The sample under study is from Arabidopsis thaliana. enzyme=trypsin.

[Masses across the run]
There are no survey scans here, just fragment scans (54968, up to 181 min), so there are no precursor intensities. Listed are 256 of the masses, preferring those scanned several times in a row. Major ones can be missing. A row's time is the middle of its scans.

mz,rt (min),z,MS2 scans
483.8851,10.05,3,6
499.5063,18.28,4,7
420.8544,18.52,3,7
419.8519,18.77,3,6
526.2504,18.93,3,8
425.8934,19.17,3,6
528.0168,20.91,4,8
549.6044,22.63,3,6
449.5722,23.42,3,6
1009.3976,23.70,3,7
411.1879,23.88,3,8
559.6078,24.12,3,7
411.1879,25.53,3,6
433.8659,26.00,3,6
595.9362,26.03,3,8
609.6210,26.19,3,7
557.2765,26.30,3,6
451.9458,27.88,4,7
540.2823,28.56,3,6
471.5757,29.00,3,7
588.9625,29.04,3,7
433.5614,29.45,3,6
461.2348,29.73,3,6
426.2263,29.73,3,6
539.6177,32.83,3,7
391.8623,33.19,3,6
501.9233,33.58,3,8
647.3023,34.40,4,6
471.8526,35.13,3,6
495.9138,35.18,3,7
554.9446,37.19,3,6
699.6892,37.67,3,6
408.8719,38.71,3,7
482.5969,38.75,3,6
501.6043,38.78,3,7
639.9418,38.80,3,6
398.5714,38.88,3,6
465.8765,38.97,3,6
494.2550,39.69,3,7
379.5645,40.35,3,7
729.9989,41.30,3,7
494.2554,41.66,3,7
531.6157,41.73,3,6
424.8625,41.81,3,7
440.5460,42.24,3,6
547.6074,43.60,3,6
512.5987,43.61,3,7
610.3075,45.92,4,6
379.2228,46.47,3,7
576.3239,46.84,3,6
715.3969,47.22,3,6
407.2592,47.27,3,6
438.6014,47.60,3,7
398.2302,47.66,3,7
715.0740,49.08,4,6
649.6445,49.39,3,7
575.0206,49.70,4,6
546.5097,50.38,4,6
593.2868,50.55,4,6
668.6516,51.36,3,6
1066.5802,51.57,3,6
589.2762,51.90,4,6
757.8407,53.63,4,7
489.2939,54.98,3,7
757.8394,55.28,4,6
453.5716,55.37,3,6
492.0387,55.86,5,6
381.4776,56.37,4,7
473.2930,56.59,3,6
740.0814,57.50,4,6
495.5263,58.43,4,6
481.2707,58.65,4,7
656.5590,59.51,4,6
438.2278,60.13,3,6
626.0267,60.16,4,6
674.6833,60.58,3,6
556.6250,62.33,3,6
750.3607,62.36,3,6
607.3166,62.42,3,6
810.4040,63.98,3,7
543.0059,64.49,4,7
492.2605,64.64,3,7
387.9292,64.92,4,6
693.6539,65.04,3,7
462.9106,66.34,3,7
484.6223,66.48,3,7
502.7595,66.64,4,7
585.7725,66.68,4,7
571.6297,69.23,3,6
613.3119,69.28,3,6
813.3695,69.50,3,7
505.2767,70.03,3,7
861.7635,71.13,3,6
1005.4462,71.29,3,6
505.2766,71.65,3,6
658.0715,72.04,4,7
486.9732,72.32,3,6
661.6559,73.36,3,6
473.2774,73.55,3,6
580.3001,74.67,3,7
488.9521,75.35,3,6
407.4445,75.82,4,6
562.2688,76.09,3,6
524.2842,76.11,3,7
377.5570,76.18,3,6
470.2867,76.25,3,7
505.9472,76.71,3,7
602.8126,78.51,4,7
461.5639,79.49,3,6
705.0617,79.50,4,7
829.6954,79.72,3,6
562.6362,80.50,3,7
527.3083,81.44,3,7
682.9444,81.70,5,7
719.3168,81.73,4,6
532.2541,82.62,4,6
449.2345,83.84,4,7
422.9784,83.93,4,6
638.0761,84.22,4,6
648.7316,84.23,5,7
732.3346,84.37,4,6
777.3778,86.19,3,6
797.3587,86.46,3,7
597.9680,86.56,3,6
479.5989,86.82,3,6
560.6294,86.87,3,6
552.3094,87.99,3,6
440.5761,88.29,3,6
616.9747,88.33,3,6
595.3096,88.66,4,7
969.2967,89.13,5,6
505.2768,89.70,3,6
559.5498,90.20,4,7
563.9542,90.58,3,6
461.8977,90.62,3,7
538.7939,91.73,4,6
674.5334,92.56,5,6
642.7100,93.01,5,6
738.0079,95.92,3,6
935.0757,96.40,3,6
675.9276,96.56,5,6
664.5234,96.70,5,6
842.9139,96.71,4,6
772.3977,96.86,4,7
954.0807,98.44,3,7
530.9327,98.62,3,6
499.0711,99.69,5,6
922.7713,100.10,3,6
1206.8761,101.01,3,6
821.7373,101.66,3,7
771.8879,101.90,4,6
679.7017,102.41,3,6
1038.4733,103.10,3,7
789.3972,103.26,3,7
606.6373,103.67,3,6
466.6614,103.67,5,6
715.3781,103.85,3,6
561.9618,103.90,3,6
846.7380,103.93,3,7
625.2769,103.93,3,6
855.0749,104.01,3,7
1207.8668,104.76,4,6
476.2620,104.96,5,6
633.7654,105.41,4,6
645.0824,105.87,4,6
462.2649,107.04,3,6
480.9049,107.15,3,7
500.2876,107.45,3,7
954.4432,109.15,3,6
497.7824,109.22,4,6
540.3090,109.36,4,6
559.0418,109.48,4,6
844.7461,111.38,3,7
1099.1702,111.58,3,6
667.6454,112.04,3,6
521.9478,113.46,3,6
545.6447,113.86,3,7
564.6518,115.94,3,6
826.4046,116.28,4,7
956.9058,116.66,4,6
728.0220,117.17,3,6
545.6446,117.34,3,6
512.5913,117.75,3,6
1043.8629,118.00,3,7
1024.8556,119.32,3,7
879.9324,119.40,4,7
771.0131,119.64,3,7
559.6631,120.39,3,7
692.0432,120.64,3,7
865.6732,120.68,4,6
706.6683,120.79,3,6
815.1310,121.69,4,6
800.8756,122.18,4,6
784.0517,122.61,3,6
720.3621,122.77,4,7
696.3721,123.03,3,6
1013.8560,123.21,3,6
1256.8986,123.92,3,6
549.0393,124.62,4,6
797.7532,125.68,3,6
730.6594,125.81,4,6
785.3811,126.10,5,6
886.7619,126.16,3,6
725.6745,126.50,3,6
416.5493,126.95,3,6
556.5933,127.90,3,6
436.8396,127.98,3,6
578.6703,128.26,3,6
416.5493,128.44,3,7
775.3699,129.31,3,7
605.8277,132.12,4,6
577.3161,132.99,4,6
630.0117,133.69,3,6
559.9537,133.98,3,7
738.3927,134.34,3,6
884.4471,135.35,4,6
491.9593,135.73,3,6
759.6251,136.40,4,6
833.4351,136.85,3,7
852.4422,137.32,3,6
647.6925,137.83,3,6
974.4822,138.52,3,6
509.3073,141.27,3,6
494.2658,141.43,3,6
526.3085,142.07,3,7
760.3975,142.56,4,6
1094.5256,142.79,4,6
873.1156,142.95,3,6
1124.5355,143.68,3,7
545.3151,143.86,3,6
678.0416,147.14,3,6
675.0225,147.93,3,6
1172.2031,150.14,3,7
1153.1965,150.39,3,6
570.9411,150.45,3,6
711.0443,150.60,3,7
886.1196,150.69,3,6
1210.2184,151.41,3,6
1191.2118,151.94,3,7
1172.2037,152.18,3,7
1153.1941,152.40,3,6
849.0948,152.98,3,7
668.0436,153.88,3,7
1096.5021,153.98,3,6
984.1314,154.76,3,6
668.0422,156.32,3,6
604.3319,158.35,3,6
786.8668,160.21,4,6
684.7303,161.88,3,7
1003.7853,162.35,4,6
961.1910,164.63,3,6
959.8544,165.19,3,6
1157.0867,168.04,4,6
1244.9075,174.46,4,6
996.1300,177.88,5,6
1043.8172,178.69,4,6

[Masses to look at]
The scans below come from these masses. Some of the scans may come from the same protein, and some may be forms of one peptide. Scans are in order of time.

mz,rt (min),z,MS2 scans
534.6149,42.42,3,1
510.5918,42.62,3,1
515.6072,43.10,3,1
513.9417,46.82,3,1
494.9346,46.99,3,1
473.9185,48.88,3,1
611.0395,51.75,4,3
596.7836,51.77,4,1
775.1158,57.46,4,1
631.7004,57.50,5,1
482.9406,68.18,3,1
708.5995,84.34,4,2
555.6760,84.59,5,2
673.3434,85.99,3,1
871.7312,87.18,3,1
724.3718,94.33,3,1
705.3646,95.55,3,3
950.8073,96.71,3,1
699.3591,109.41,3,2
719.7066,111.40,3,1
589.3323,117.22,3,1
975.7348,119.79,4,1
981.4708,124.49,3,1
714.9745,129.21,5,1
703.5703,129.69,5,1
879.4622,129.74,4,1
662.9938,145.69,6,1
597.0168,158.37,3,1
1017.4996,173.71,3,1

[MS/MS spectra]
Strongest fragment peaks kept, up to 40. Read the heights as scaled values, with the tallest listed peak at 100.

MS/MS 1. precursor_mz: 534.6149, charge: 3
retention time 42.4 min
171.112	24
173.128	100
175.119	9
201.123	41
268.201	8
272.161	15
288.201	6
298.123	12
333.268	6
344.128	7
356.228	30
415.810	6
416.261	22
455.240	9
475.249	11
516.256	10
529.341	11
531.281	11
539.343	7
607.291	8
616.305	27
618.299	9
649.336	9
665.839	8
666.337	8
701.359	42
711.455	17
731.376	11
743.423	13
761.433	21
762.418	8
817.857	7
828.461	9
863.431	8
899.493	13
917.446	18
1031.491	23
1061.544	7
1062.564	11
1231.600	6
Potential peptides:
1) TVAVTVNGEIYNH(+57.02)K | fair
Protein: Asparagine synthetase [glutamine-hydrolyzing] 2 (ASN2, Q9LV77), if the peptide is right
Marked peaks: VA internal = 171.112 | a2 = 173.128 | b2 = 201.123 | b3 = 272.161 | y3 = 455.240 | y8 2+ = 516.256 | y10-H2O 2+ = 607.291 | y10 2+ = 616.305 | y4 = 618.299 | y11 2+ = 665.839 | y11 2+ M+1 = 666.337 | y12 2+ = 701.359 | y5 = 731.376 | y7 = 917.446 | y8 = 1031.491 | y10 = 1231.600

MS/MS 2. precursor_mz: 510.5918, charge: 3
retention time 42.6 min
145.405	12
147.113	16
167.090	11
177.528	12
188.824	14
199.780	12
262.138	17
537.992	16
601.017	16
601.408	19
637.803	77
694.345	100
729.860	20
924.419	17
Potential peptides:
1) AALGVH(+57.02)VAAYEEDK | speculative
Protein: Asparagine synthetase [glutamine-hydrolyzing] 2 (ASN2, Q9LV77), if the peptide is right
Marked peaks: y1 = 147.113 | y2 = 262.138 | y11 2+ = 637.803 | y12 2+ = 694.345 | y13 2+ = 729.860 | y8 = 924.419

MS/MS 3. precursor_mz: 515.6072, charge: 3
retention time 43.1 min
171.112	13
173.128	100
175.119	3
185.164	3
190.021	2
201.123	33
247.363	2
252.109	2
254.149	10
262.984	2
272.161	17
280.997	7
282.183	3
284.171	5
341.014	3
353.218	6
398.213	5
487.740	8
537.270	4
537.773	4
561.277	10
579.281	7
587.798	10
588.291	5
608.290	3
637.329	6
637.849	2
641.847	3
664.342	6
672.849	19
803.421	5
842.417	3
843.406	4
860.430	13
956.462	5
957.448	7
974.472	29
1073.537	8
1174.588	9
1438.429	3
Potential peptides:
1) TVAVTVNGEIYNHK | firm
Protein: Asparagine synthetase [glutamine-hydrolyzing] 2 (ASN2, Q9LV77)
Marked peaks: VA internal = 171.112 | a2 = 173.128 | b2 = 201.123 | NH internal = 252.109 | b3-H2O = 254.149 | b3 = 272.161 | y2 = 284.171 | b4-H2O = 353.218 | y3 = 398.213 | y8 2+ = 487.740 | y9 2+ = 537.270 | y9 2+ M+1 = 537.773 | y4 = 561.277 | y10-NH3 2+ = 579.281 | y10 2+ = 587.798 | y11 2+ = 637.329 | y12-NH3 2+ = 664.342 | y12 2+ = 672.849 | y7-H2O = 842.417 | y7-NH3 = 843.406 | y7 = 860.430 | y8-H2O = 956.462 | y8-NH3 = 957.448 | y8 = 974.472 | y9 = 1073.537 | y10 = 1174.588

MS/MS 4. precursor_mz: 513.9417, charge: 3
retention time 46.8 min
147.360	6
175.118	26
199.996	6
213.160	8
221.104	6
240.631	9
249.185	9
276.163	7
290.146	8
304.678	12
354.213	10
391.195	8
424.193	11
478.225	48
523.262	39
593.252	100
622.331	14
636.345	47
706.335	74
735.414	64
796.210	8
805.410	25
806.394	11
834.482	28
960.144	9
Potential peptides:
1) GTH(+57.02)AVIVVIDSTDR | tentative
2) (+57.02)-GTHAVIVVIDSTDR | speculative
Same sequence; the site is what is uncertain.
Protein: ADP-ribosylation factor-like protein 5 (AN1_LOCUS13750, A0A5S9XEW8), if the peptide is right
Marked peaks, assuming the first: y1 = 175.118 | VI internal = 213.160 | y2 = 290.146 | y3 = 391.195 | b4 = 424.193 | y4 = 478.225 | b5 = 523.262 | y5 = 593.252 | b6 = 636.345 | y6 = 706.335 | b7 = 735.414 | y7 = 805.410 | b8 = 834.482

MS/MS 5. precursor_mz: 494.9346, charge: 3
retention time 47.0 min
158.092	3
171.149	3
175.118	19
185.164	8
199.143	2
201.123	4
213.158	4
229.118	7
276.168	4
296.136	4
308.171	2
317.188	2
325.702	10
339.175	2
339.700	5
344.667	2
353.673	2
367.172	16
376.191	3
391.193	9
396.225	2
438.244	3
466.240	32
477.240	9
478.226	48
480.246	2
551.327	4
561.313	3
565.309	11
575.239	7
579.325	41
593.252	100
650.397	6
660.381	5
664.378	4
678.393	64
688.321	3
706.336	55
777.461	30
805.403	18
Potential peptides:
1) GTHAVIVVIDSTDR | firm
Protein: ADP-ribosylation factor-like protein 5 (AN1_LOCUS13750, A0A5S9XEW8)
Marked peaks: y1-NH3 = 158.092 | VV-CO internal = 171.149 | y1 = 175.118 | VI-CO internal = 185.164 | VV internal = 199.143 | ID-CO internal = 201.123 | VI internal = 213.158 | ID internal = 229.118 | b3 = 296.136 | HAV internal = 308.171 | a4 = 339.175 | b7 2+ = 339.700 | y6-H2O 2+ = 344.667 | y6 2+ = 353.673 | b4 = 367.172 | y3 = 391.193 | a5 = 438.244 | b5 = 466.240 | y4 = 478.226 | a6 = 551.327 | b6-H2O = 561.313 | y5-H2O = 575.239 | b6 = 579.325 | y5 = 593.252 | a7 = 650.397 | b7-H2O = 660.381 | b7 = 678.393 | y6-H2O = 688.321 | y6 = 706.336 | b8 = 777.461 | y7 = 805.403

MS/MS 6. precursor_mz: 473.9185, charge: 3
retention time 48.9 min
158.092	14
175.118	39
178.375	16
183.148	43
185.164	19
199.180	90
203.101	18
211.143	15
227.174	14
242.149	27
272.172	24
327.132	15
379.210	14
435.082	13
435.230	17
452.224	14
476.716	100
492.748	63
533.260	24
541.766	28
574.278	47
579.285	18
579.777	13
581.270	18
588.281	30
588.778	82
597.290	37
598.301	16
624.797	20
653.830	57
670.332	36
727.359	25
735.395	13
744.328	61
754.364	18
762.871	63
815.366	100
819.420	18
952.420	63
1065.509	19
Potential peptides:
1) LLQLHAYENYR | firm
Protein: Paired amphipathic helix protein Sin3-like 6 (SNL6, Q9XIK6)
Marked peaks: y1-NH3 = 158.092 | y1 = 175.118 | a2 = 199.180 | b2 = 227.174 | LQ internal = 242.149 | QLH internal = 379.210 | y3 = 452.224 | y7 2+ = 476.716 | y8 2+ = 533.260 | y4 = 581.270 | y9-H2O 2+ = 588.281 | y9-NH3 2+ = 588.778 | y9 2+ = 597.290 | y10 2+ = 653.830 | y5 = 744.328 | y6 = 815.366 | y7 = 952.420 | y8 = 1065.509

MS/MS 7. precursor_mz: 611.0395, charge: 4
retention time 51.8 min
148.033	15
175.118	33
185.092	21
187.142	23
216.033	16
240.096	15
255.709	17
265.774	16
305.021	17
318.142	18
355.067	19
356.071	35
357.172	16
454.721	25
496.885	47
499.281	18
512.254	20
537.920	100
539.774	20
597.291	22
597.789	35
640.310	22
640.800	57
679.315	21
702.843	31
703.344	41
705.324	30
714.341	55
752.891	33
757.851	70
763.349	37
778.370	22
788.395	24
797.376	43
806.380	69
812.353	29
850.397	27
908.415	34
Potential peptides:
1) LGNELSESPSFSDGLH(+57.02)SSEHVR | speculative
2) LGNELSESPSFSDGLHSSEH(+57.02)VR | speculative
Same sequence; the site is what is uncertain.
Protein: Uncharacterized protein (AXX17_At3g44550, A0A178V8C7), if the peptide is right
Marked peaks, assuming the first: y1 = 175.118 | SP internal = 185.092 | y7 2+ = 454.721 | y14 3+ = 537.920 | y9 2+ = 539.774 | y10 2+ = 597.291 | y11 2+ = 640.800 | y12-H2O 2+ = 705.324 | y6 = 714.341 | y13 2+ = 757.851 | y14-H2O 2+ = 797.376 | y14 2+ = 806.380 | y7 = 908.415

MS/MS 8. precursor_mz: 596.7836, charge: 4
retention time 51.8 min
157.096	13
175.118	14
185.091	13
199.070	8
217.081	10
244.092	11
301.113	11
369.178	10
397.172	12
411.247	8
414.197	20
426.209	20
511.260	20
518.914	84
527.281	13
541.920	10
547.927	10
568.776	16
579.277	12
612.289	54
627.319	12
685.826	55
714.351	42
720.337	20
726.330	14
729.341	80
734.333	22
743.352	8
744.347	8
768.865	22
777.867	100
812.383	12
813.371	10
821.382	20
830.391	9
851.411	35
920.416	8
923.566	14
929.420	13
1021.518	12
Potential peptides:
1) LGNELSESPSFSDGLHSSEHVR | firm
Protein: Uncharacterized protein (AXX17_At3g44550, A0A178V8C7)
Marked peaks: SP-CO internal = 157.096 | y1 = 175.118 | SP internal = 185.091 | SE-H2O internal = 199.070 | SE internal = 217.081 | NE internal = 244.092 | GNE internal = 301.113 | b4-NH3 = 397.172 | y3 = 411.247 | b4 = 414.197 | y7 2+ = 426.209 | y9 2+ = 511.260 | y14 3+ = 518.914 | b5 = 527.281 | y15 3+ = 547.927 | y10 2+ = 568.776 | y11 2+ = 612.289 | y5 = 627.319 | y12 2+ = 685.826 | y6 = 714.351 | y13-H2O 2+ = 720.337 | b7-NH3 = 726.330 | y13 2+ = 729.341 | b7 = 743.352 | y14-H2O 2+ = 768.865 | y14 2+ = 777.867 | b8-H2O = 812.383 | y15 2+ = 821.382 | b8 = 830.391 | y7 = 851.411 | y17-H2O 2+ = 920.416 | y17 2+ = 929.420 | y9 = 1021.518

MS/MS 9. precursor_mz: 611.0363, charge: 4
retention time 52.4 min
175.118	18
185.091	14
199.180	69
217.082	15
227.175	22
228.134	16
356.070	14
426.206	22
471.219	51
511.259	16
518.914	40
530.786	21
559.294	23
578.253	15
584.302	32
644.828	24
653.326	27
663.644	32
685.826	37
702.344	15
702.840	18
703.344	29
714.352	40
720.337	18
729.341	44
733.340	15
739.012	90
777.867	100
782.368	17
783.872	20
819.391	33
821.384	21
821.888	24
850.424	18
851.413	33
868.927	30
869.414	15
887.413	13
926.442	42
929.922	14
Compared with scan 8, this peptide measures about 57.01 Da heavier. The peaks in common include that scan's y7, y7 2+, y9 2+, y12 2+, y13 2+, y14 2+, y14 3+ and y15 2+. Shifted by that mass: that scan's b4 to 471.219, b5 to 584.302, b8 to 887.413.
Potential peptides:
1) (+57.02)-LGNELSESPSFSDGLHSSEHVR | fair
Protein: Uncharacterized protein (AXX17_At3g44550, A0A178V8C7), if the peptide is right
Marked peaks: y1 = 175.118 | SP internal = 185.091 | SE internal = 217.082 | b2 = 228.134 | y7 2+ = 426.206 | b4 = 471.219 | y9 2+ = 511.259 | y14 3+ = 518.914 | b5 = 584.302 | b6-H2O = 653.326 | y12 2+ = 685.826 | y6 = 714.352 | y13-H2O 2+ = 720.337 | y13 2+ = 729.341 | y14 2+ = 777.867 | b7-H2O = 782.368 | y15 2+ = 821.384 | y15 2+ M+1 = 821.888 | y7 = 851.413 | b8 = 887.413

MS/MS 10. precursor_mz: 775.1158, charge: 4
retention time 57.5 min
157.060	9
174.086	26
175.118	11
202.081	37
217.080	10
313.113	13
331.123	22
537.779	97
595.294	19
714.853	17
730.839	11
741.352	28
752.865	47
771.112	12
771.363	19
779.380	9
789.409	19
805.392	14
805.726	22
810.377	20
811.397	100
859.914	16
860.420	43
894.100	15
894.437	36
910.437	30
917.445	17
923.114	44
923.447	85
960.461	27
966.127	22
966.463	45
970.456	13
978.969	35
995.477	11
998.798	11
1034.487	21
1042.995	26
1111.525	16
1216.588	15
Potential peptides:
1) NSESTFPLHQHTVDSLDDERPSIETSR | firm
Protein: Uncharacterized protein (AXX17_At3g44550, A0A178V8C7)
Marked peaks: a2 = 174.086 | y1 = 175.118 | b2 = 202.081 | SE internal = 217.080 | b3-H2O = 313.113 | b3 = 331.123 | y9 2+ = 537.779 | y10 2+ = 595.294 | y19 3+ = 741.352 | y13 2+ = 752.865 | y7 = 789.409 | y14 2+ = 810.377 | y21 3+ = 811.397 | y15 2+ = 859.914 | y22 3+ = 860.420 | y23 3+ = 894.100 | y23 3+ M+1 = 894.437 | y16 2+ = 910.437 | y24 3+ = 923.114 | y24 3+ M+1 = 923.447 | y25 3+ = 966.127 | y25 3+ M+1 = 966.463 | y17-NH3 2+ = 970.456 | y17 2+ = 978.969 | y18-NH3 2+ = 1034.487 | y18 2+ = 1042.995 | y19 2+ = 1111.525 | y21 2+ = 1216.588

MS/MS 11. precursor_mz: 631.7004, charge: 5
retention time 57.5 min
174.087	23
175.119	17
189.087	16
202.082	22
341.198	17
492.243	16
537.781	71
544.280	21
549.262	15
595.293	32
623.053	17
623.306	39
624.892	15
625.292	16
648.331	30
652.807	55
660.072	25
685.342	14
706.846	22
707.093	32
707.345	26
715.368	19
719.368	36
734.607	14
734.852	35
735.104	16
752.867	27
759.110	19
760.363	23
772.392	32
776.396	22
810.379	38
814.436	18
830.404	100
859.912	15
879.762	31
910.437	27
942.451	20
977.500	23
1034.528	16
Potential peptides:
1) NSESTFPLHQH(+57.02)TVDSLDDERPSIETSR | speculative
2) NSESTFPLH(+57.02)QHTVDSLDDERPSIETSR | speculative
Same sequence; the site is what is uncertain.
Protein: Uncharacterized protein (AXX17_At3g44550, A0A178V8C7), if the peptide is right
Marked peaks, assuming the first: a2 = 174.087 | y1 = 175.119 | ST internal = 189.087 | b2 = 202.082 | y4 = 492.243 | y9 2+ = 537.781 | y10 2+ = 595.293 | y11 2+ = 652.807 | y13 2+ = 752.867 | y19 3+ = 760.363 | y14 2+ = 810.379 | y21 3+ = 830.404 | y15 2+ = 859.912 | y16 2+ = 910.437

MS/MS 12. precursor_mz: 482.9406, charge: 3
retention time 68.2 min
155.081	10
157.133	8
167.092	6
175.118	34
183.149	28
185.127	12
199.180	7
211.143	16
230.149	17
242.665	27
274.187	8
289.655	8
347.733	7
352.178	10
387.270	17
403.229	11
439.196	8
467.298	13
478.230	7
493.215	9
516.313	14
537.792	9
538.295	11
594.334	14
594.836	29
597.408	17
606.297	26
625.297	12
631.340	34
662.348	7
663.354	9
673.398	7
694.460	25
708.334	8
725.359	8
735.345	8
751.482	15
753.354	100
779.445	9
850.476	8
Potential peptides:
1) (+57.02)-KEYFAGPLPLVR | tentative
2) KE(+57.02)YFAGPLPLVR | speculative
Same sequence; the site is what is uncertain.
Protein: Uncharacterized protein (AXX17_At3g44550, A0A178V8C7), if the peptide is right
Marked peaks, assuming the first: GP internal = 155.081 | y1 = 175.118 | PL-CO internal = 183.149 | PL internal = 211.143 | y4 2+ = 242.665 | y2 = 274.187 | y6 2+ = 347.733 | y3 = 387.270 | YFAG internal = 439.196 | y4-NH3 = 467.298 | b3 = 478.230 | y5 = 597.408 | b4 = 625.297 | y6 = 694.460 | a6 = 725.359 | b6-H2O = 735.345 | y7 = 751.482 | b6 = 753.354

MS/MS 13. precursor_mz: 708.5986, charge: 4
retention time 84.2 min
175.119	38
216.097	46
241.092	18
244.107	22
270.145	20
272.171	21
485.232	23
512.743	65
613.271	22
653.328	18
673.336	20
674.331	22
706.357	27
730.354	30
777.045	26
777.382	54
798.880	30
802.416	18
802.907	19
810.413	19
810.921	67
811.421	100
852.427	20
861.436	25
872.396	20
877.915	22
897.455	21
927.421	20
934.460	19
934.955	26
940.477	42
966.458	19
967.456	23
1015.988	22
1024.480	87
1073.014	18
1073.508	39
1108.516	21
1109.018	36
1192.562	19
Potential peptides:
1) TNSTVLANYIEDHHVLPGSGIDEH(+57.02)R | speculative
2) TNSTVLANYIEDHHVLPGSGIDE(+57.02)HR | speculative
Same sequence; the site is what is uncertain.
Protein: Uncharacterized protein (AXX17_At3g44550, A0A178V8C7), if the peptide is right
Marked peaks, assuming the first: y1 = 175.119 | b2 = 216.097 | b5-H2O = 485.232 | y9 2+ = 512.743 | y4 = 613.271 | y20 3+ = 777.045 | y20 3+ M+1 = 777.382 | y15 2+ = 877.915 | y8 = 927.421 | y16 2+ = 934.460 | y16 2+ M+1 = 934.955 | y17 2+ = 1015.988 | y9 = 1024.480 | y18 2+ = 1073.014 | y18 2+ M+1 = 1073.508 | y19 2+ = 1108.516 | y19 2+ M+1 = 1109.018

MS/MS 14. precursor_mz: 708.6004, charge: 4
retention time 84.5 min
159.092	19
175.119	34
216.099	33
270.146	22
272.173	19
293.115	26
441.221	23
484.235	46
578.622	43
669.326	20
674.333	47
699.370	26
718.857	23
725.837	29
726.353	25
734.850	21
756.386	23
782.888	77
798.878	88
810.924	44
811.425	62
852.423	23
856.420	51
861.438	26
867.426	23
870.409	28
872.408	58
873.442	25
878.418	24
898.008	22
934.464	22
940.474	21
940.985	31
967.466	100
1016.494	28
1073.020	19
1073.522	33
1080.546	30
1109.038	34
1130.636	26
Potential peptides:
1) TNSTVLANYIEDHH(+57.02)VLPGSGIDEHR | speculative
2) TNSTVLANYIEDH(+57.02)HVLPGSGIDEHR | speculative
Same sequence; the site is what is uncertain.
Protein: Uncharacterized protein (AXX17_At3g44550, A0A178V8C7), if the peptide is right
Marked peaks, assuming the first: y1 = 175.119 | b2 = 216.099 | y3 = 441.221 | y9 2+ = 484.235 | y5 = 669.326 | y6 = 726.353 | b15-H2O 2+ = 867.426 | y8 = 870.409 | y16 2+ = 934.464 | y9 = 967.466 | y18 2+ = 1073.020 | b20-NH3 2+ = 1073.522 | y10 = 1080.546

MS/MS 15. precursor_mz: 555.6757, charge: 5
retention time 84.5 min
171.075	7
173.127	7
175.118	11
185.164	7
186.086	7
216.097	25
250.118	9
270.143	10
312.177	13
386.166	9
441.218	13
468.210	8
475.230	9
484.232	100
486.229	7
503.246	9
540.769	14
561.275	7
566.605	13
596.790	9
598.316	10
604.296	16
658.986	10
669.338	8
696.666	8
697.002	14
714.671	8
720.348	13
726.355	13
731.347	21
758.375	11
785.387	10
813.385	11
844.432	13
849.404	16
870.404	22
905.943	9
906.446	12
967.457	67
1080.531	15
Potential peptides:
1) TNSTVLANYIEDHHVLPGSGIDEHR | firm
Protein: Uncharacterized protein (AXX17_At3g44550, A0A178V8C7)
Marked peaks: y1 = 175.118 | y4 3+ = 186.086 | b2 = 216.097 | y2 = 312.177 | b4-H2O = 386.166 | y3 = 441.218 | y9-H2O 2+ = 475.230 | y9 2+ = 484.232 | b5 = 503.246 | y10 2+ = 540.769 | y15 3+ = 566.605 | b6-H2O = 598.316 | y16 3+ = 604.296 | y5 = 669.338 | y18 3+ = 696.666 | y18 3+ M+1 = 697.002 | y19 3+ = 720.348 | y6 = 726.355 | y7 = 813.385 | y15 2+ = 849.404 | y8 = 870.404 | y16 2+ = 905.943 | y16 2+ M+1 = 906.446 | y9 = 967.457 | y10 = 1080.531

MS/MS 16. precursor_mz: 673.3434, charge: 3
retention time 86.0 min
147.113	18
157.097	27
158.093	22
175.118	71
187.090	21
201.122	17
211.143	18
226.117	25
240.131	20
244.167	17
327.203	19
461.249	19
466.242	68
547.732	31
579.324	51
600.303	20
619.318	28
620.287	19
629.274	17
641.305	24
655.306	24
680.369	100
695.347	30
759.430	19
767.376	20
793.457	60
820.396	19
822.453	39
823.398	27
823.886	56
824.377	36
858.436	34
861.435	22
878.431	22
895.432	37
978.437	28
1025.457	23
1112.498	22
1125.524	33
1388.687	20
Potential peptides:
1) VGIC(+57.02)HQAGSDSLLTLGSFR | firm
Protein: Probable CCR4-associated factor 1 homolog 10 (CAF1-10, Q9LEU4)
Marked peaks: b2 = 157.097 | y1-NH3 = 158.093 | y1 = 175.118 | SL internal = 201.122 | y4 = 466.242 | b11-H2O 2+ = 547.732 | y5 = 579.324 | y6 = 680.369 | y7 = 793.457 | b8 = 823.398 | b10 = 1025.457 | b11 = 1112.498

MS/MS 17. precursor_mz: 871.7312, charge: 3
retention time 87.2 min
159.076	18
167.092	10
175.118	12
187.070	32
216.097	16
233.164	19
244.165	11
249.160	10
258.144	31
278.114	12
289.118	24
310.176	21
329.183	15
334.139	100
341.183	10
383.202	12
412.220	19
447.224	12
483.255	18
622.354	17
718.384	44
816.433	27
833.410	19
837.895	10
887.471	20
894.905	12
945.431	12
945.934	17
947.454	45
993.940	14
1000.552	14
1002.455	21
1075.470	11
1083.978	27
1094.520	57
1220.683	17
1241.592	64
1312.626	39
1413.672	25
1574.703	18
Potential peptides:
1) DAFIYNTDVDDDNDIAH(+57.02)AQIYK | good
Protein: Protein PAL OF QUIRKY (POQ, Q9LF06)
Marked peaks: a2 = 159.076 | b2 = 187.070 | NT internal = 216.097 | YN internal = 278.114 | y2 = 310.176 | b3 = 334.139 | b4 = 447.224 | y5 = 622.354 | y6 = 816.433 | y7 = 887.471 | y15 2+ = 894.905 | y16 2+ = 945.431 | y16 2+ M+1 = 945.934 | y17-NH3 2+ = 993.940 | y8 = 1000.552 | y17 2+ = 1002.455 | y18-NH3 2+ = 1075.470 | y18 2+ = 1083.978 | y13 = 1574.703

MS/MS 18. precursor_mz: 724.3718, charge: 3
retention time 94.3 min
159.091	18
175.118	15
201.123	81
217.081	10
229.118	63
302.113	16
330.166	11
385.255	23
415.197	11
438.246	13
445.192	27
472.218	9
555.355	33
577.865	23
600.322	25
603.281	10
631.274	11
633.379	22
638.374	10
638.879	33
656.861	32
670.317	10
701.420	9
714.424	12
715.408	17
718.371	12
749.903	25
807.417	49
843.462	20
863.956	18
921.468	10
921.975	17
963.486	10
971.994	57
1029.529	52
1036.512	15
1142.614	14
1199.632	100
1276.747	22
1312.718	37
Potential peptides: unknown

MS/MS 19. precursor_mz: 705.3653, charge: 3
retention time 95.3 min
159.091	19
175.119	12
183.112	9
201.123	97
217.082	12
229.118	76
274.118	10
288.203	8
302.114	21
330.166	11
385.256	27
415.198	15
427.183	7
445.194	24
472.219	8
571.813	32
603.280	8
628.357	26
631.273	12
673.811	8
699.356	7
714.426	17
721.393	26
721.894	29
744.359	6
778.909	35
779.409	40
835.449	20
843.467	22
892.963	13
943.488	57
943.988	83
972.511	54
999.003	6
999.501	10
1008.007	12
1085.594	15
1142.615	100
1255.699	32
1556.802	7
Potential peptides:
1) VETDIDWLGIEESNKPIR | firm
Protein: Protein PAL OF QUIRKY (POQ, Q9LF06)
Marked peaks: imm. W = 159.091 | y1 = 175.119 | a2 = 201.123 | TD internal = 217.082 | b2 = 229.118 | DW-CO internal = 274.118 | y2 = 288.203 | DW internal = 302.114 | b3 = 330.166 | y3 = 385.256 | IDW internal = 415.198 | b4-H2O = 427.183 | b4 = 445.194 | DWLG internal = 472.219 | y10 2+ = 571.813 | y11 2+ = 628.357 | p-H2O 3+ = 699.356 | y6 = 714.426 | y12 2+ = 721.393 | y12 2+ M+1 = 721.894 | y13 2+ = 778.909 | y13 2+ M+1 = 779.409 | y14 2+ = 835.449 | y7 = 843.467 | y15 2+ = 892.963 | y16 2+ = 943.488 | y16 2+ M+1 = 943.988 | y8 = 972.511 | y17-H2O 2+ = 999.003 | y17-NH3 2+ = 999.501 | y17 2+ = 1008.007 | y9 = 1085.594 | y10 = 1142.615 | y11 = 1255.699 | y13 = 1556.802

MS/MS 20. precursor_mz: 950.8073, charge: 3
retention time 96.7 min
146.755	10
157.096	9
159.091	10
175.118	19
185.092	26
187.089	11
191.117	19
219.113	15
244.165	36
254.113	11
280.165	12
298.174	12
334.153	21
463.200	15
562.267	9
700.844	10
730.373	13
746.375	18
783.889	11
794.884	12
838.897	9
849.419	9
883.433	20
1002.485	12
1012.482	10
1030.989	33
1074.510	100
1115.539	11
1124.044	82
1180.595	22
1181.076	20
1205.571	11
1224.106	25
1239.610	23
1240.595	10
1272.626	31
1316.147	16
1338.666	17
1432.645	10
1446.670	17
Potential peptides:
1) AFSPSIVSGSQWRPGSPFQSQNETVR via the M+1 peak | good
Protein: Similarity to transcription regulator (Q9FK48)
Marked peaks: SP-CO internal = 157.096 | imm. W = 159.091 | y1 = 175.118 | SP internal = 185.092 | a2 = 191.117 | b2 = 219.113 | PSI-H2O internal = 280.165 | PSI internal = 298.174 | y6 = 746.375 | y17 2+ = 1002.485 | y18 2+ = 1030.989 | y19 2+ = 1074.510 | y20-NH3 2+ = 1115.539 | y20 2+ = 1124.044 | y21 2+ = 1180.595 | y10 = 1205.571 | y22 2+ = 1224.106 | y23 2+ = 1272.626 | y24 2+ = 1316.147 | y13 = 1446.670

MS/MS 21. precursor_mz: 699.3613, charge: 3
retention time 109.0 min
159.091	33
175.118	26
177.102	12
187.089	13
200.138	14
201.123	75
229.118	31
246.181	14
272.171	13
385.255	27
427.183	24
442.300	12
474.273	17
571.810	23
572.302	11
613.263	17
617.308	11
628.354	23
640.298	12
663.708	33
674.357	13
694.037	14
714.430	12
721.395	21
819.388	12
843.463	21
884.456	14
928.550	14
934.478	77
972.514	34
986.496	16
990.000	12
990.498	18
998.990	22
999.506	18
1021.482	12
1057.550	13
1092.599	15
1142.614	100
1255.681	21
Potential peptides:
1) VETD(-18.01)IDWLGIEESNKPIR | tentative
2) VETDID(-18.01)WLGIEESNKPIR | speculative
3) VET(-18.01)DIDWLGIEESNKPIR | speculative
Same sequence; the site is what is uncertain.
Protein: Protein PAL OF QUIRKY (POQ, Q9LF06)
Marked peaks, assuming the first: imm. W = 159.091 | y1 = 175.118 | a2 = 201.123 | b2 = 229.118 | y3 = 385.255 | b4 = 427.183 | y10 2+ = 571.810 | y11 2+ = 628.354 | y6 = 714.430 | y12 2+ = 721.395 | y7 = 843.463 | y16 2+ = 934.478 | y8 = 972.514 | y17-H2O 2+ = 990.000 | y17-NH3 2+ = 990.498 | y17 2+ = 998.990 | y10 = 1142.614 | y11 = 1255.681

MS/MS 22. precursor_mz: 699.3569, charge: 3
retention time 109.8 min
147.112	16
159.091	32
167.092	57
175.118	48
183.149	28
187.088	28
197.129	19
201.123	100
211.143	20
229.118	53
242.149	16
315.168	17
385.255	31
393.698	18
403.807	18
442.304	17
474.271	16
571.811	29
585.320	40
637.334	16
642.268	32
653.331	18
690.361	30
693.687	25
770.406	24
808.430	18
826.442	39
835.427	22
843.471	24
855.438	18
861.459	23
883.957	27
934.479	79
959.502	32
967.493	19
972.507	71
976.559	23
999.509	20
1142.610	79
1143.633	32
Potential peptides:
1) VETDID(-18.01)WLGIEESNKPIR | speculative
Protein: Protein PAL OF QUIRKY (POQ, Q9LF06), if the peptide is right
Marked peaks: imm. W = 159.091 | y1 = 175.118 | PI-CO internal = 183.149 | a2 = 201.123 | PI internal = 211.143 | b2 = 229.118 | y3 = 385.255 | y10 2+ = 571.811 | p-NH3 3+ = 693.687 | y14 2+ = 826.442 | y7 = 843.471 | y15 2+ = 883.957 | y16 2+ = 934.479 | y8 = 972.507 | y10 = 1142.610

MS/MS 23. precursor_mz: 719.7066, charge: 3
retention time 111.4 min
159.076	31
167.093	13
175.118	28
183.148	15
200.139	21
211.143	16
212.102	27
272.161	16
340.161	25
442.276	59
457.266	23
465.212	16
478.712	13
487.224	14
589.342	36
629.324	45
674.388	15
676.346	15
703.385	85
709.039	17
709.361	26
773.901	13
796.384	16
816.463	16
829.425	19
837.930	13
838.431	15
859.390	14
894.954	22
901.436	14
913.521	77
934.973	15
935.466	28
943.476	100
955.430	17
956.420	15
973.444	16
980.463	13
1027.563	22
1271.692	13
Potential peptides:
1) SALPNQFEDKNPLNFPGLR | firm
Protein: Mal d 1-associated protein (At2g35900, Q9SJ60)
Marked peaks: b2 = 159.076 | y1 = 175.118 | LP-CO internal = 183.148 | LP internal = 211.143 | PN internal = 212.102 | b3 = 272.161 | PNQ internal = 340.161 | y4 = 442.276 | y8 2+ = 457.266 | y5 = 589.342 | y16 3+ = 629.324 | y6 = 703.385 | y13 2+ = 773.901 | y7 = 816.463 | y14-NH3 2+ = 829.425 | y14 2+ = 837.930 | y14 2+ M+1 = 838.431 | y15 2+ = 894.954 | y8 = 913.521 | y16 2+ = 943.476 | y9 = 1027.563

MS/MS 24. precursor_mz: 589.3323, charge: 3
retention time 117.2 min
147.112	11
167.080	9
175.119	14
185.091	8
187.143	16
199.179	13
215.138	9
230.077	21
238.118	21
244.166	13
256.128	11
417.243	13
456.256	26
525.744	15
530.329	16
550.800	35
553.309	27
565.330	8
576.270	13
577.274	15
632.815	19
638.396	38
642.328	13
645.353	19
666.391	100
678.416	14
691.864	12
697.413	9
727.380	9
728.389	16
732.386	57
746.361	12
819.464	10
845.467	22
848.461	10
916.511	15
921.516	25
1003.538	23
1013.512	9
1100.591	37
Potential peptides:
1) (+57.02)-RIEPIPSALSDIIER | tentative
2) RIE(+57.02)PIPSALSDIIER | speculative
Same sequence; the site is what is uncertain.
Protein: F10B6.11 (Q9LQV9), if the peptide is right
Marked peaks, assuming the first: PS-H2O internal = 167.080 | y1 = 175.119 | PS internal = 185.091 | PSA-H2O internal = 238.118 | PSA internal = 256.128 | y3 = 417.243 | b3 = 456.256 | y4 = 530.329 | y10 2+ = 550.800 | b4 = 553.309 | a5 = 638.396 | y5 = 645.353 | b5 = 666.391 | y6 = 732.386 | y7 = 845.467 | y8 = 916.511 | b8 = 921.516 | y9 = 1003.538 | y10 = 1100.591

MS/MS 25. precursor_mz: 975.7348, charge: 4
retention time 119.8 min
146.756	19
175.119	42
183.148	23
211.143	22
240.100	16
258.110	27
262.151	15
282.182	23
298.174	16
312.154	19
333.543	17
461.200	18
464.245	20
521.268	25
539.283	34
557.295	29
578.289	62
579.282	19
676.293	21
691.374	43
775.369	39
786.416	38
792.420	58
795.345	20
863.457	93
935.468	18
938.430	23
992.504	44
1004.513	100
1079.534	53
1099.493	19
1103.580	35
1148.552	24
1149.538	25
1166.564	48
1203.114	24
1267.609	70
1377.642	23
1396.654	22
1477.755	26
Potential peptides:
1) TSSPLAPEFSSQVYPLSKPVDSSVQTSSEATLNTTSR via the M+1 peak | fair
2) TSSPLAPEFSSQ(+0.98)VYPLSKPVDSSVQTSSEATLNTTSR | speculative
Either deamidation, or the instrument picked a heavier isotope.
Protein: Protein PAL OF QUIRKY (POQ, Q9LF06)
Marked peaks, assuming the first: y1 = 175.119 | PL-CO internal = 183.148 | PL internal = 211.143 | b3-H2O = 258.110 | y2 = 262.151 | PLA internal = 282.182 | SPL internal = 298.174 | PVD internal = 312.154 | PEFS internal = 461.200 | y4 = 464.245 | b6-H2O = 539.283 | b6 = 557.295 | y5 = 578.289 | PEFSSQ internal = 676.293 | y6 = 691.374 | y7 = 792.420 | y8 = 863.457 | y9 = 992.504 | y10 = 1079.534 | y11-H2O = 1148.552 | y11-NH3 = 1149.538 | y11 = 1166.564 | y12 = 1267.609

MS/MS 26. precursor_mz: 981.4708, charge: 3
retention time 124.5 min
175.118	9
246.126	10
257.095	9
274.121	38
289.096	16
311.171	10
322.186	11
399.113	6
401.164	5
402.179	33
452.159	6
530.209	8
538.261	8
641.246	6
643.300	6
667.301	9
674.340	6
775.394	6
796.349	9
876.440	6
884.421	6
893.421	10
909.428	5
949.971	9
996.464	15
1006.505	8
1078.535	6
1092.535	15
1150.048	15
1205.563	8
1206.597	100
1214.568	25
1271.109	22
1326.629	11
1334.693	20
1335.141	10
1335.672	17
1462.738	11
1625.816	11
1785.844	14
Potential peptides:
1) LC(+57.02)QIEDGDIIC(+57.02)YQKPLSIEESEFR | firm
Protein: Ubiquitin C-terminal hydrolase 13 (UBP13, Q84WU2)
Marked peaks: y1 = 175.118 | a2 = 246.126 | b2 = 274.121 | C(+57.02)Q internal = 289.096 | y2 = 322.186 | DGDI internal = 401.164 | b3 = 402.179 | C(+57.02)YQ internal = 452.159 | y4 = 538.261 | y5 = 667.301 | y6 = 796.349 | y14-H2O 2+ = 884.421 | y14 2+ = 893.421 | y7 = 909.428 | y15 2+ = 949.971 | y8 = 996.464 | y16 2+ = 1006.505 | y18 2+ = 1092.535 | y19 2+ = 1150.048 | y20-H2O 2+ = 1205.563 | y10 = 1206.597 | y20 2+ = 1214.568 | y21 2+ = 1271.109 | y22-NH3 2+ = 1326.629 | y11 = 1334.693 | y22 2+ = 1335.141 | y12 = 1462.738 | y13 = 1625.816 | y14 = 1785.844

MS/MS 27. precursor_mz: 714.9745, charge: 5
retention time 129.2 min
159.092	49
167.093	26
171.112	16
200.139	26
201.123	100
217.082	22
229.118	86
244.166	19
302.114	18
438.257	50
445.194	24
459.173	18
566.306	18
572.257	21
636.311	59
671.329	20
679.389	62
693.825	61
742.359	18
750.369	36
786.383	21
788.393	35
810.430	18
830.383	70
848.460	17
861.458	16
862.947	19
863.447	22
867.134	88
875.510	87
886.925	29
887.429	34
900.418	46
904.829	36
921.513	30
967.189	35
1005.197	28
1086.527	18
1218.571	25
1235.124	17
Potential peptides:
1) VETDIDWLGIEESNKPIREELTQPVLQH(+57.02)PK | tentative
Protein: Protein PAL OF QUIRKY (POQ, Q9LF06), if the peptide is right
Marked peaks: imm. W = 159.092 | LG internal = 171.112 | a2 = 201.123 | TD internal = 217.082 | b2 = 229.118 | y2 = 244.166 | DW internal = 302.114 | y7 2+ = 438.257 | b4 = 445.194 | y4 = 566.306 | y5 = 679.389 | y20 3+ = 810.430 | y22 3+ = 867.134 | y7 = 875.510 | y23 3+ = 904.829 | y15 2+ = 921.513 | y25 3+ = 1005.197

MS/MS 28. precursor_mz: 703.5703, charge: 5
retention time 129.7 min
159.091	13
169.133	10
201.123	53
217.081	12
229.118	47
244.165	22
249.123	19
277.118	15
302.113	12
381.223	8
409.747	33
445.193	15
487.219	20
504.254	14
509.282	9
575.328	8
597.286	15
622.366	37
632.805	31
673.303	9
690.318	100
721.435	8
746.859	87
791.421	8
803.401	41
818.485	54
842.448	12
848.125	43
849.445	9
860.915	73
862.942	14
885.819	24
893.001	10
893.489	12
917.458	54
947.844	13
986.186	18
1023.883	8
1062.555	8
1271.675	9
Compared with scan 19, the neutral mass is about 1399.74 Da heavier. Shared peaks include scan 19's b2 and b4. Moved by the same mass, divided by the ion's charge: scan 19's y10 2+ to 1271.675 (y22 2+ here).
Potential peptides:
1) VETDIDWLGIEESNKPIREELTQPVLQHPK | good
Protein: Protein PAL OF QUIRKY (POQ, Q9LF06)
Marked peaks: imm. W = 159.091 | a2 = 201.123 | TD internal = 217.081 | b2 = 229.118 | y2 = 244.165 | DW internal = 302.113 | y3 = 381.223 | y7 2+ = 409.747 | b4 = 445.193 | y4 = 509.282 | PVLQH internal = 575.328 | y5 = 622.366 | b6 = 673.303 | y6 = 721.435 | y20 3+ = 791.421 | y7 = 818.485 | y22 3+ = 848.125 | y23 3+ = 885.819 | y15 2+ = 893.001 | y24 3+ = 947.844 | y25 3+ = 986.186 | y26 3+ = 1023.883 | y22 2+ = 1271.675

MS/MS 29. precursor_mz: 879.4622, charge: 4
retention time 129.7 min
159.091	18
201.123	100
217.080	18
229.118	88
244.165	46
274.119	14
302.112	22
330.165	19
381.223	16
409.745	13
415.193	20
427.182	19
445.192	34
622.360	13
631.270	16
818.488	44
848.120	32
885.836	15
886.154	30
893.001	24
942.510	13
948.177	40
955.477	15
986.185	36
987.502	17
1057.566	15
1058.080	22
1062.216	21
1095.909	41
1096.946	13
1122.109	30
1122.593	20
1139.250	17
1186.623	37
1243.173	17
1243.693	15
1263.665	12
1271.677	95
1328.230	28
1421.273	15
Potential peptides:
1) VETDIDWLGIEESNKPIREELTQPVLQHPK via the M+1 peak | firm
Protein: Protein PAL OF QUIRKY (POQ, Q9LF06)
Marked peaks: imm. W = 159.091 | a2 = 201.123 | TD internal = 217.080 | b2 = 229.118 | y2 = 244.165 | DW-CO internal = 274.119 | DW internal = 302.112 | b3 = 330.165 | y3 = 381.223 | y7 2+ = 409.745 | IDW internal = 415.193 | b4-H2O = 427.182 | b4 = 445.192 | y5 = 622.360 | y7 = 818.488 | y22 3+ = 848.120 | y15 2+ = 893.001 | y25 3+ = 986.185 | y27 3+ = 1062.216 | y28 3+ = 1095.909 | y19 2+ = 1122.109 | y20 2+ = 1186.623 | y21 2+ = 1243.173 | y22 2+ = 1271.677 | y23 2+ = 1328.230 | y24 2+ = 1421.273

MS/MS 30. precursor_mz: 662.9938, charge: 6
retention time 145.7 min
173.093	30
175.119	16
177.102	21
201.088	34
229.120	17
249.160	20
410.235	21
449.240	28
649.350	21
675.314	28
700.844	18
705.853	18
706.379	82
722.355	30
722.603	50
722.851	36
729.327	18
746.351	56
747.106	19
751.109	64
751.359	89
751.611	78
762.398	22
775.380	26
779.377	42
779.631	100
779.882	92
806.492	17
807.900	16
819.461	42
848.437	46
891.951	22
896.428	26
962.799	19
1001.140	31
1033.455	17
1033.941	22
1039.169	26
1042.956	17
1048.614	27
Potential peptides:
1) AEFAAANAIIDSLC(+57.02)QHLQAVGDHNEYESVIGSIHHR | good
Protein: F10B6.11 (Q9LQV9)
Marked peaks: a2 = 173.093 | y1 = 175.119 | b2 = 201.088 | y7 2+ = 410.235 | y3 = 449.240 | y5 = 649.350 | b7 = 675.314 | y6 = 706.379 | b8-NH3 = 729.327 | b8 = 746.351 | y7 = 819.461 | y25 3+ = 962.799 | y26 3+ = 1001.140

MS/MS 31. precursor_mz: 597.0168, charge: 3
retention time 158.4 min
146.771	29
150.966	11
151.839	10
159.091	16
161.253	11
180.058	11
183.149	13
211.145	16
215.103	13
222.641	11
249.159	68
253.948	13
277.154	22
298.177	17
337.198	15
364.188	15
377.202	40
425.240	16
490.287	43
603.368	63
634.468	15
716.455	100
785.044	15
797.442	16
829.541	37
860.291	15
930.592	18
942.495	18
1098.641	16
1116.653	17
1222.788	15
Potential peptides:
1) YLSPLVDATLLLLTEK | firm
Protein: ARM repeat superfamily protein (IMB4, Q8W498)
Marked peaks: PL-CO internal = 183.149 | PL internal = 211.145 | VD internal = 215.103 | a2 = 249.159 | b2 = 277.154 | LSP internal = 298.177 | b3 = 364.188 | y3 = 377.202 | PLVD internal = 425.240 | y4 = 490.287 | y5 = 603.368 | y6 = 716.455 | y7 = 829.541 | y8 = 930.592 | b9-H2O = 942.495 | y10-H2O = 1098.641 | y10 = 1116.653

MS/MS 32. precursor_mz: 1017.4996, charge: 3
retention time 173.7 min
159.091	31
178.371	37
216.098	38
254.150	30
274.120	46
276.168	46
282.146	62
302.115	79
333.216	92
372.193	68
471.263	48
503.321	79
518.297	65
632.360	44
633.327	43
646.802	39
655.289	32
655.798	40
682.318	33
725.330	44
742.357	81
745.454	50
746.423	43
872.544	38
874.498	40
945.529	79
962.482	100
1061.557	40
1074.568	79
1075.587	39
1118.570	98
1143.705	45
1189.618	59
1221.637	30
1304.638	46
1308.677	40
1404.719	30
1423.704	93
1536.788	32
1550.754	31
Potential peptides:
1) DWLNNVVSELESQIDSFEAELEGLSVK | firm
Protein: Similarity to transcription regulator (Q9FK48)
Marked peaks: imm. W = 159.091 | SQ internal = 216.098 | a2 = 274.120 | b2 = 302.115 | y3 = 333.216 | y5 = 503.321 | y6 = 632.360 | b6-NH3 = 725.330 | b6 = 742.357 | y7 = 745.454 | y8 = 874.498 | y9 = 945.529 | y10 = 1074.568 | y11 = 1221.637 | y12 = 1308.677 | y13 = 1423.704 | y14 = 1536.788

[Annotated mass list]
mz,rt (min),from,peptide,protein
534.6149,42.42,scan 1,TVAVTVNGEIYNH(+57.02)K (uncertain),"ASN2, if the peptide is right"
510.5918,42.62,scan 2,AALGVH(+57.02)VAAYEEDK (only a guess),"ASN2, if the peptide is right"
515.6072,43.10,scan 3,TVAVTVNGEIYNHK,ASN2
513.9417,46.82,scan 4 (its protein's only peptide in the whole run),GTH(+57.02)AVIVVIDSTDR (only a guess),"ADP-ribosylation factor-like protein 5 (A0A5S9XEW8), if the peptide is right (rests on one peptide)"
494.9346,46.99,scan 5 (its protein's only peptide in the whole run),GTHAVIVVIDSTDR,ADP-ribosylation factor-like protein 5 (A0A5S9XEW8) (rests on one peptide)
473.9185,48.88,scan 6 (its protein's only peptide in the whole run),LLQLHAYENYR,SNL6 (rests on one peptide)
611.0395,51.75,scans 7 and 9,(+57.02)-LGNELSESPSFSDGLHSSEHVR (uncertain),"Uncharacterized protein (A0A178V8C7), if the peptide is right"
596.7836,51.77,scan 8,LGNELSESPSFSDGLHSSEHVR,Uncharacterized protein (A0A178V8C7)
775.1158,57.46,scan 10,NSESTFPLHQHTVDSLDDERPSIETSR,Uncharacterized protein (A0A178V8C7)
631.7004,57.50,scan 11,NSESTFPLHQH(+57.02)TVDSLDDERPSIETSR (only a guess),"Uncharacterized protein (A0A178V8C7), if the peptide is right"
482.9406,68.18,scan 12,(+57.02)-KEYFAGPLPLVR (uncertain),"Uncharacterized protein (A0A178V8C7), if the peptide is right"
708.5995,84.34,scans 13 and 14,TNSTVLANYIEDHHVLPGSGIDEH(+57.02)R (only a guess),"Uncharacterized protein (A0A178V8C7), if the peptide is right"
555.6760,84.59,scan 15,TNSTVLANYIEDHHVLPGSGIDEHR,Uncharacterized protein (A0A178V8C7)
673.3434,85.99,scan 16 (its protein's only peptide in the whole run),VGIC(+57.02)HQAGSDSLLTLGSFR,CAF1-10 (rests on one peptide)
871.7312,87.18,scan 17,DAFIYNTDVDDDNDIAH(+57.02)AQIYK,POQ
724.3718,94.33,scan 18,no label,-
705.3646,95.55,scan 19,VETDIDWLGIEESNKPIR,POQ
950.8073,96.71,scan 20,AFSPSIVSGSQWRPGSPFQSQNETVR via the M+1 peak,Similarity to transcription regulator (Q9FK48)
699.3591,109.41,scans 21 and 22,VETD(-18.01)IDWLGIEESNKPIR (site uncertain),POQ
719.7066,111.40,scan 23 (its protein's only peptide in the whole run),SALPNQFEDKNPLNFPGLR,Mal d 1-associated protein (Q9SJ60) (rests on one peptide)
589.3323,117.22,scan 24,(+57.02)-RIEPIPSALSDIIER (uncertain),"F10B6.11 (Q9LQV9), if the peptide is right"
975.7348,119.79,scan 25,TSSPLAPEFSSQVYPLSKPVDSSVQTSSEATLNTTSR via the M+1 peak (uncertain),POQ
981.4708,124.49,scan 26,LC(+57.02)QIEDGDIIC(+57.02)YQKPLSIEESEFR,UBP13
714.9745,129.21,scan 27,VETDIDWLGIEESNKPIREELTQPVLQH(+57.02)PK (only a guess),"POQ, if the peptide is right"
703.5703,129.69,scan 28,VETDIDWLGIEESNKPIREELTQPVLQHPK,POQ
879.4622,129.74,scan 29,VETDIDWLGIEESNKPIREELTQPVLQHPK via the M+1 peak,POQ
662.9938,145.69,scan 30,AEFAAANAIIDSLC(+57.02)QHLQAVGDHNEYESVIGSIHHR,F10B6.11 (Q9LQV9)
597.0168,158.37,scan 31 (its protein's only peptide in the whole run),YLSPLVDATLLLLTEK,IMB4 (rests on one peptide)
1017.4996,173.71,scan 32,DWLNNVVSELESQIDSFEAELEGLSVK,Similarity to transcription regulator (Q9FK48)

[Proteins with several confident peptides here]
- Scans 8, 10 and 15: 3 peptides of Uncharacterized protein (AXX17_At3g44550, A0A178V8C7). These scans cover residues 243-264, 868-892 and 1053-1079 of its 2221 residues. Scans 7, 9, 11, 12, 13 and 14 may belong here too.
- Scans 17, 19, 21, 25, 28 and 29: 4 peptides of Protein PAL OF QUIRKY (POQ, Q9LF06). These scans cover residues 158-187 and 406-464 of its 476 residues. Scans 22 and 27 may belong here too.
- Scans 20 and 32: 2 peptides of Similarity to transcription regulator (Q9FK48). These scans cover residues 133-159 and 464-489 of its 889 residues.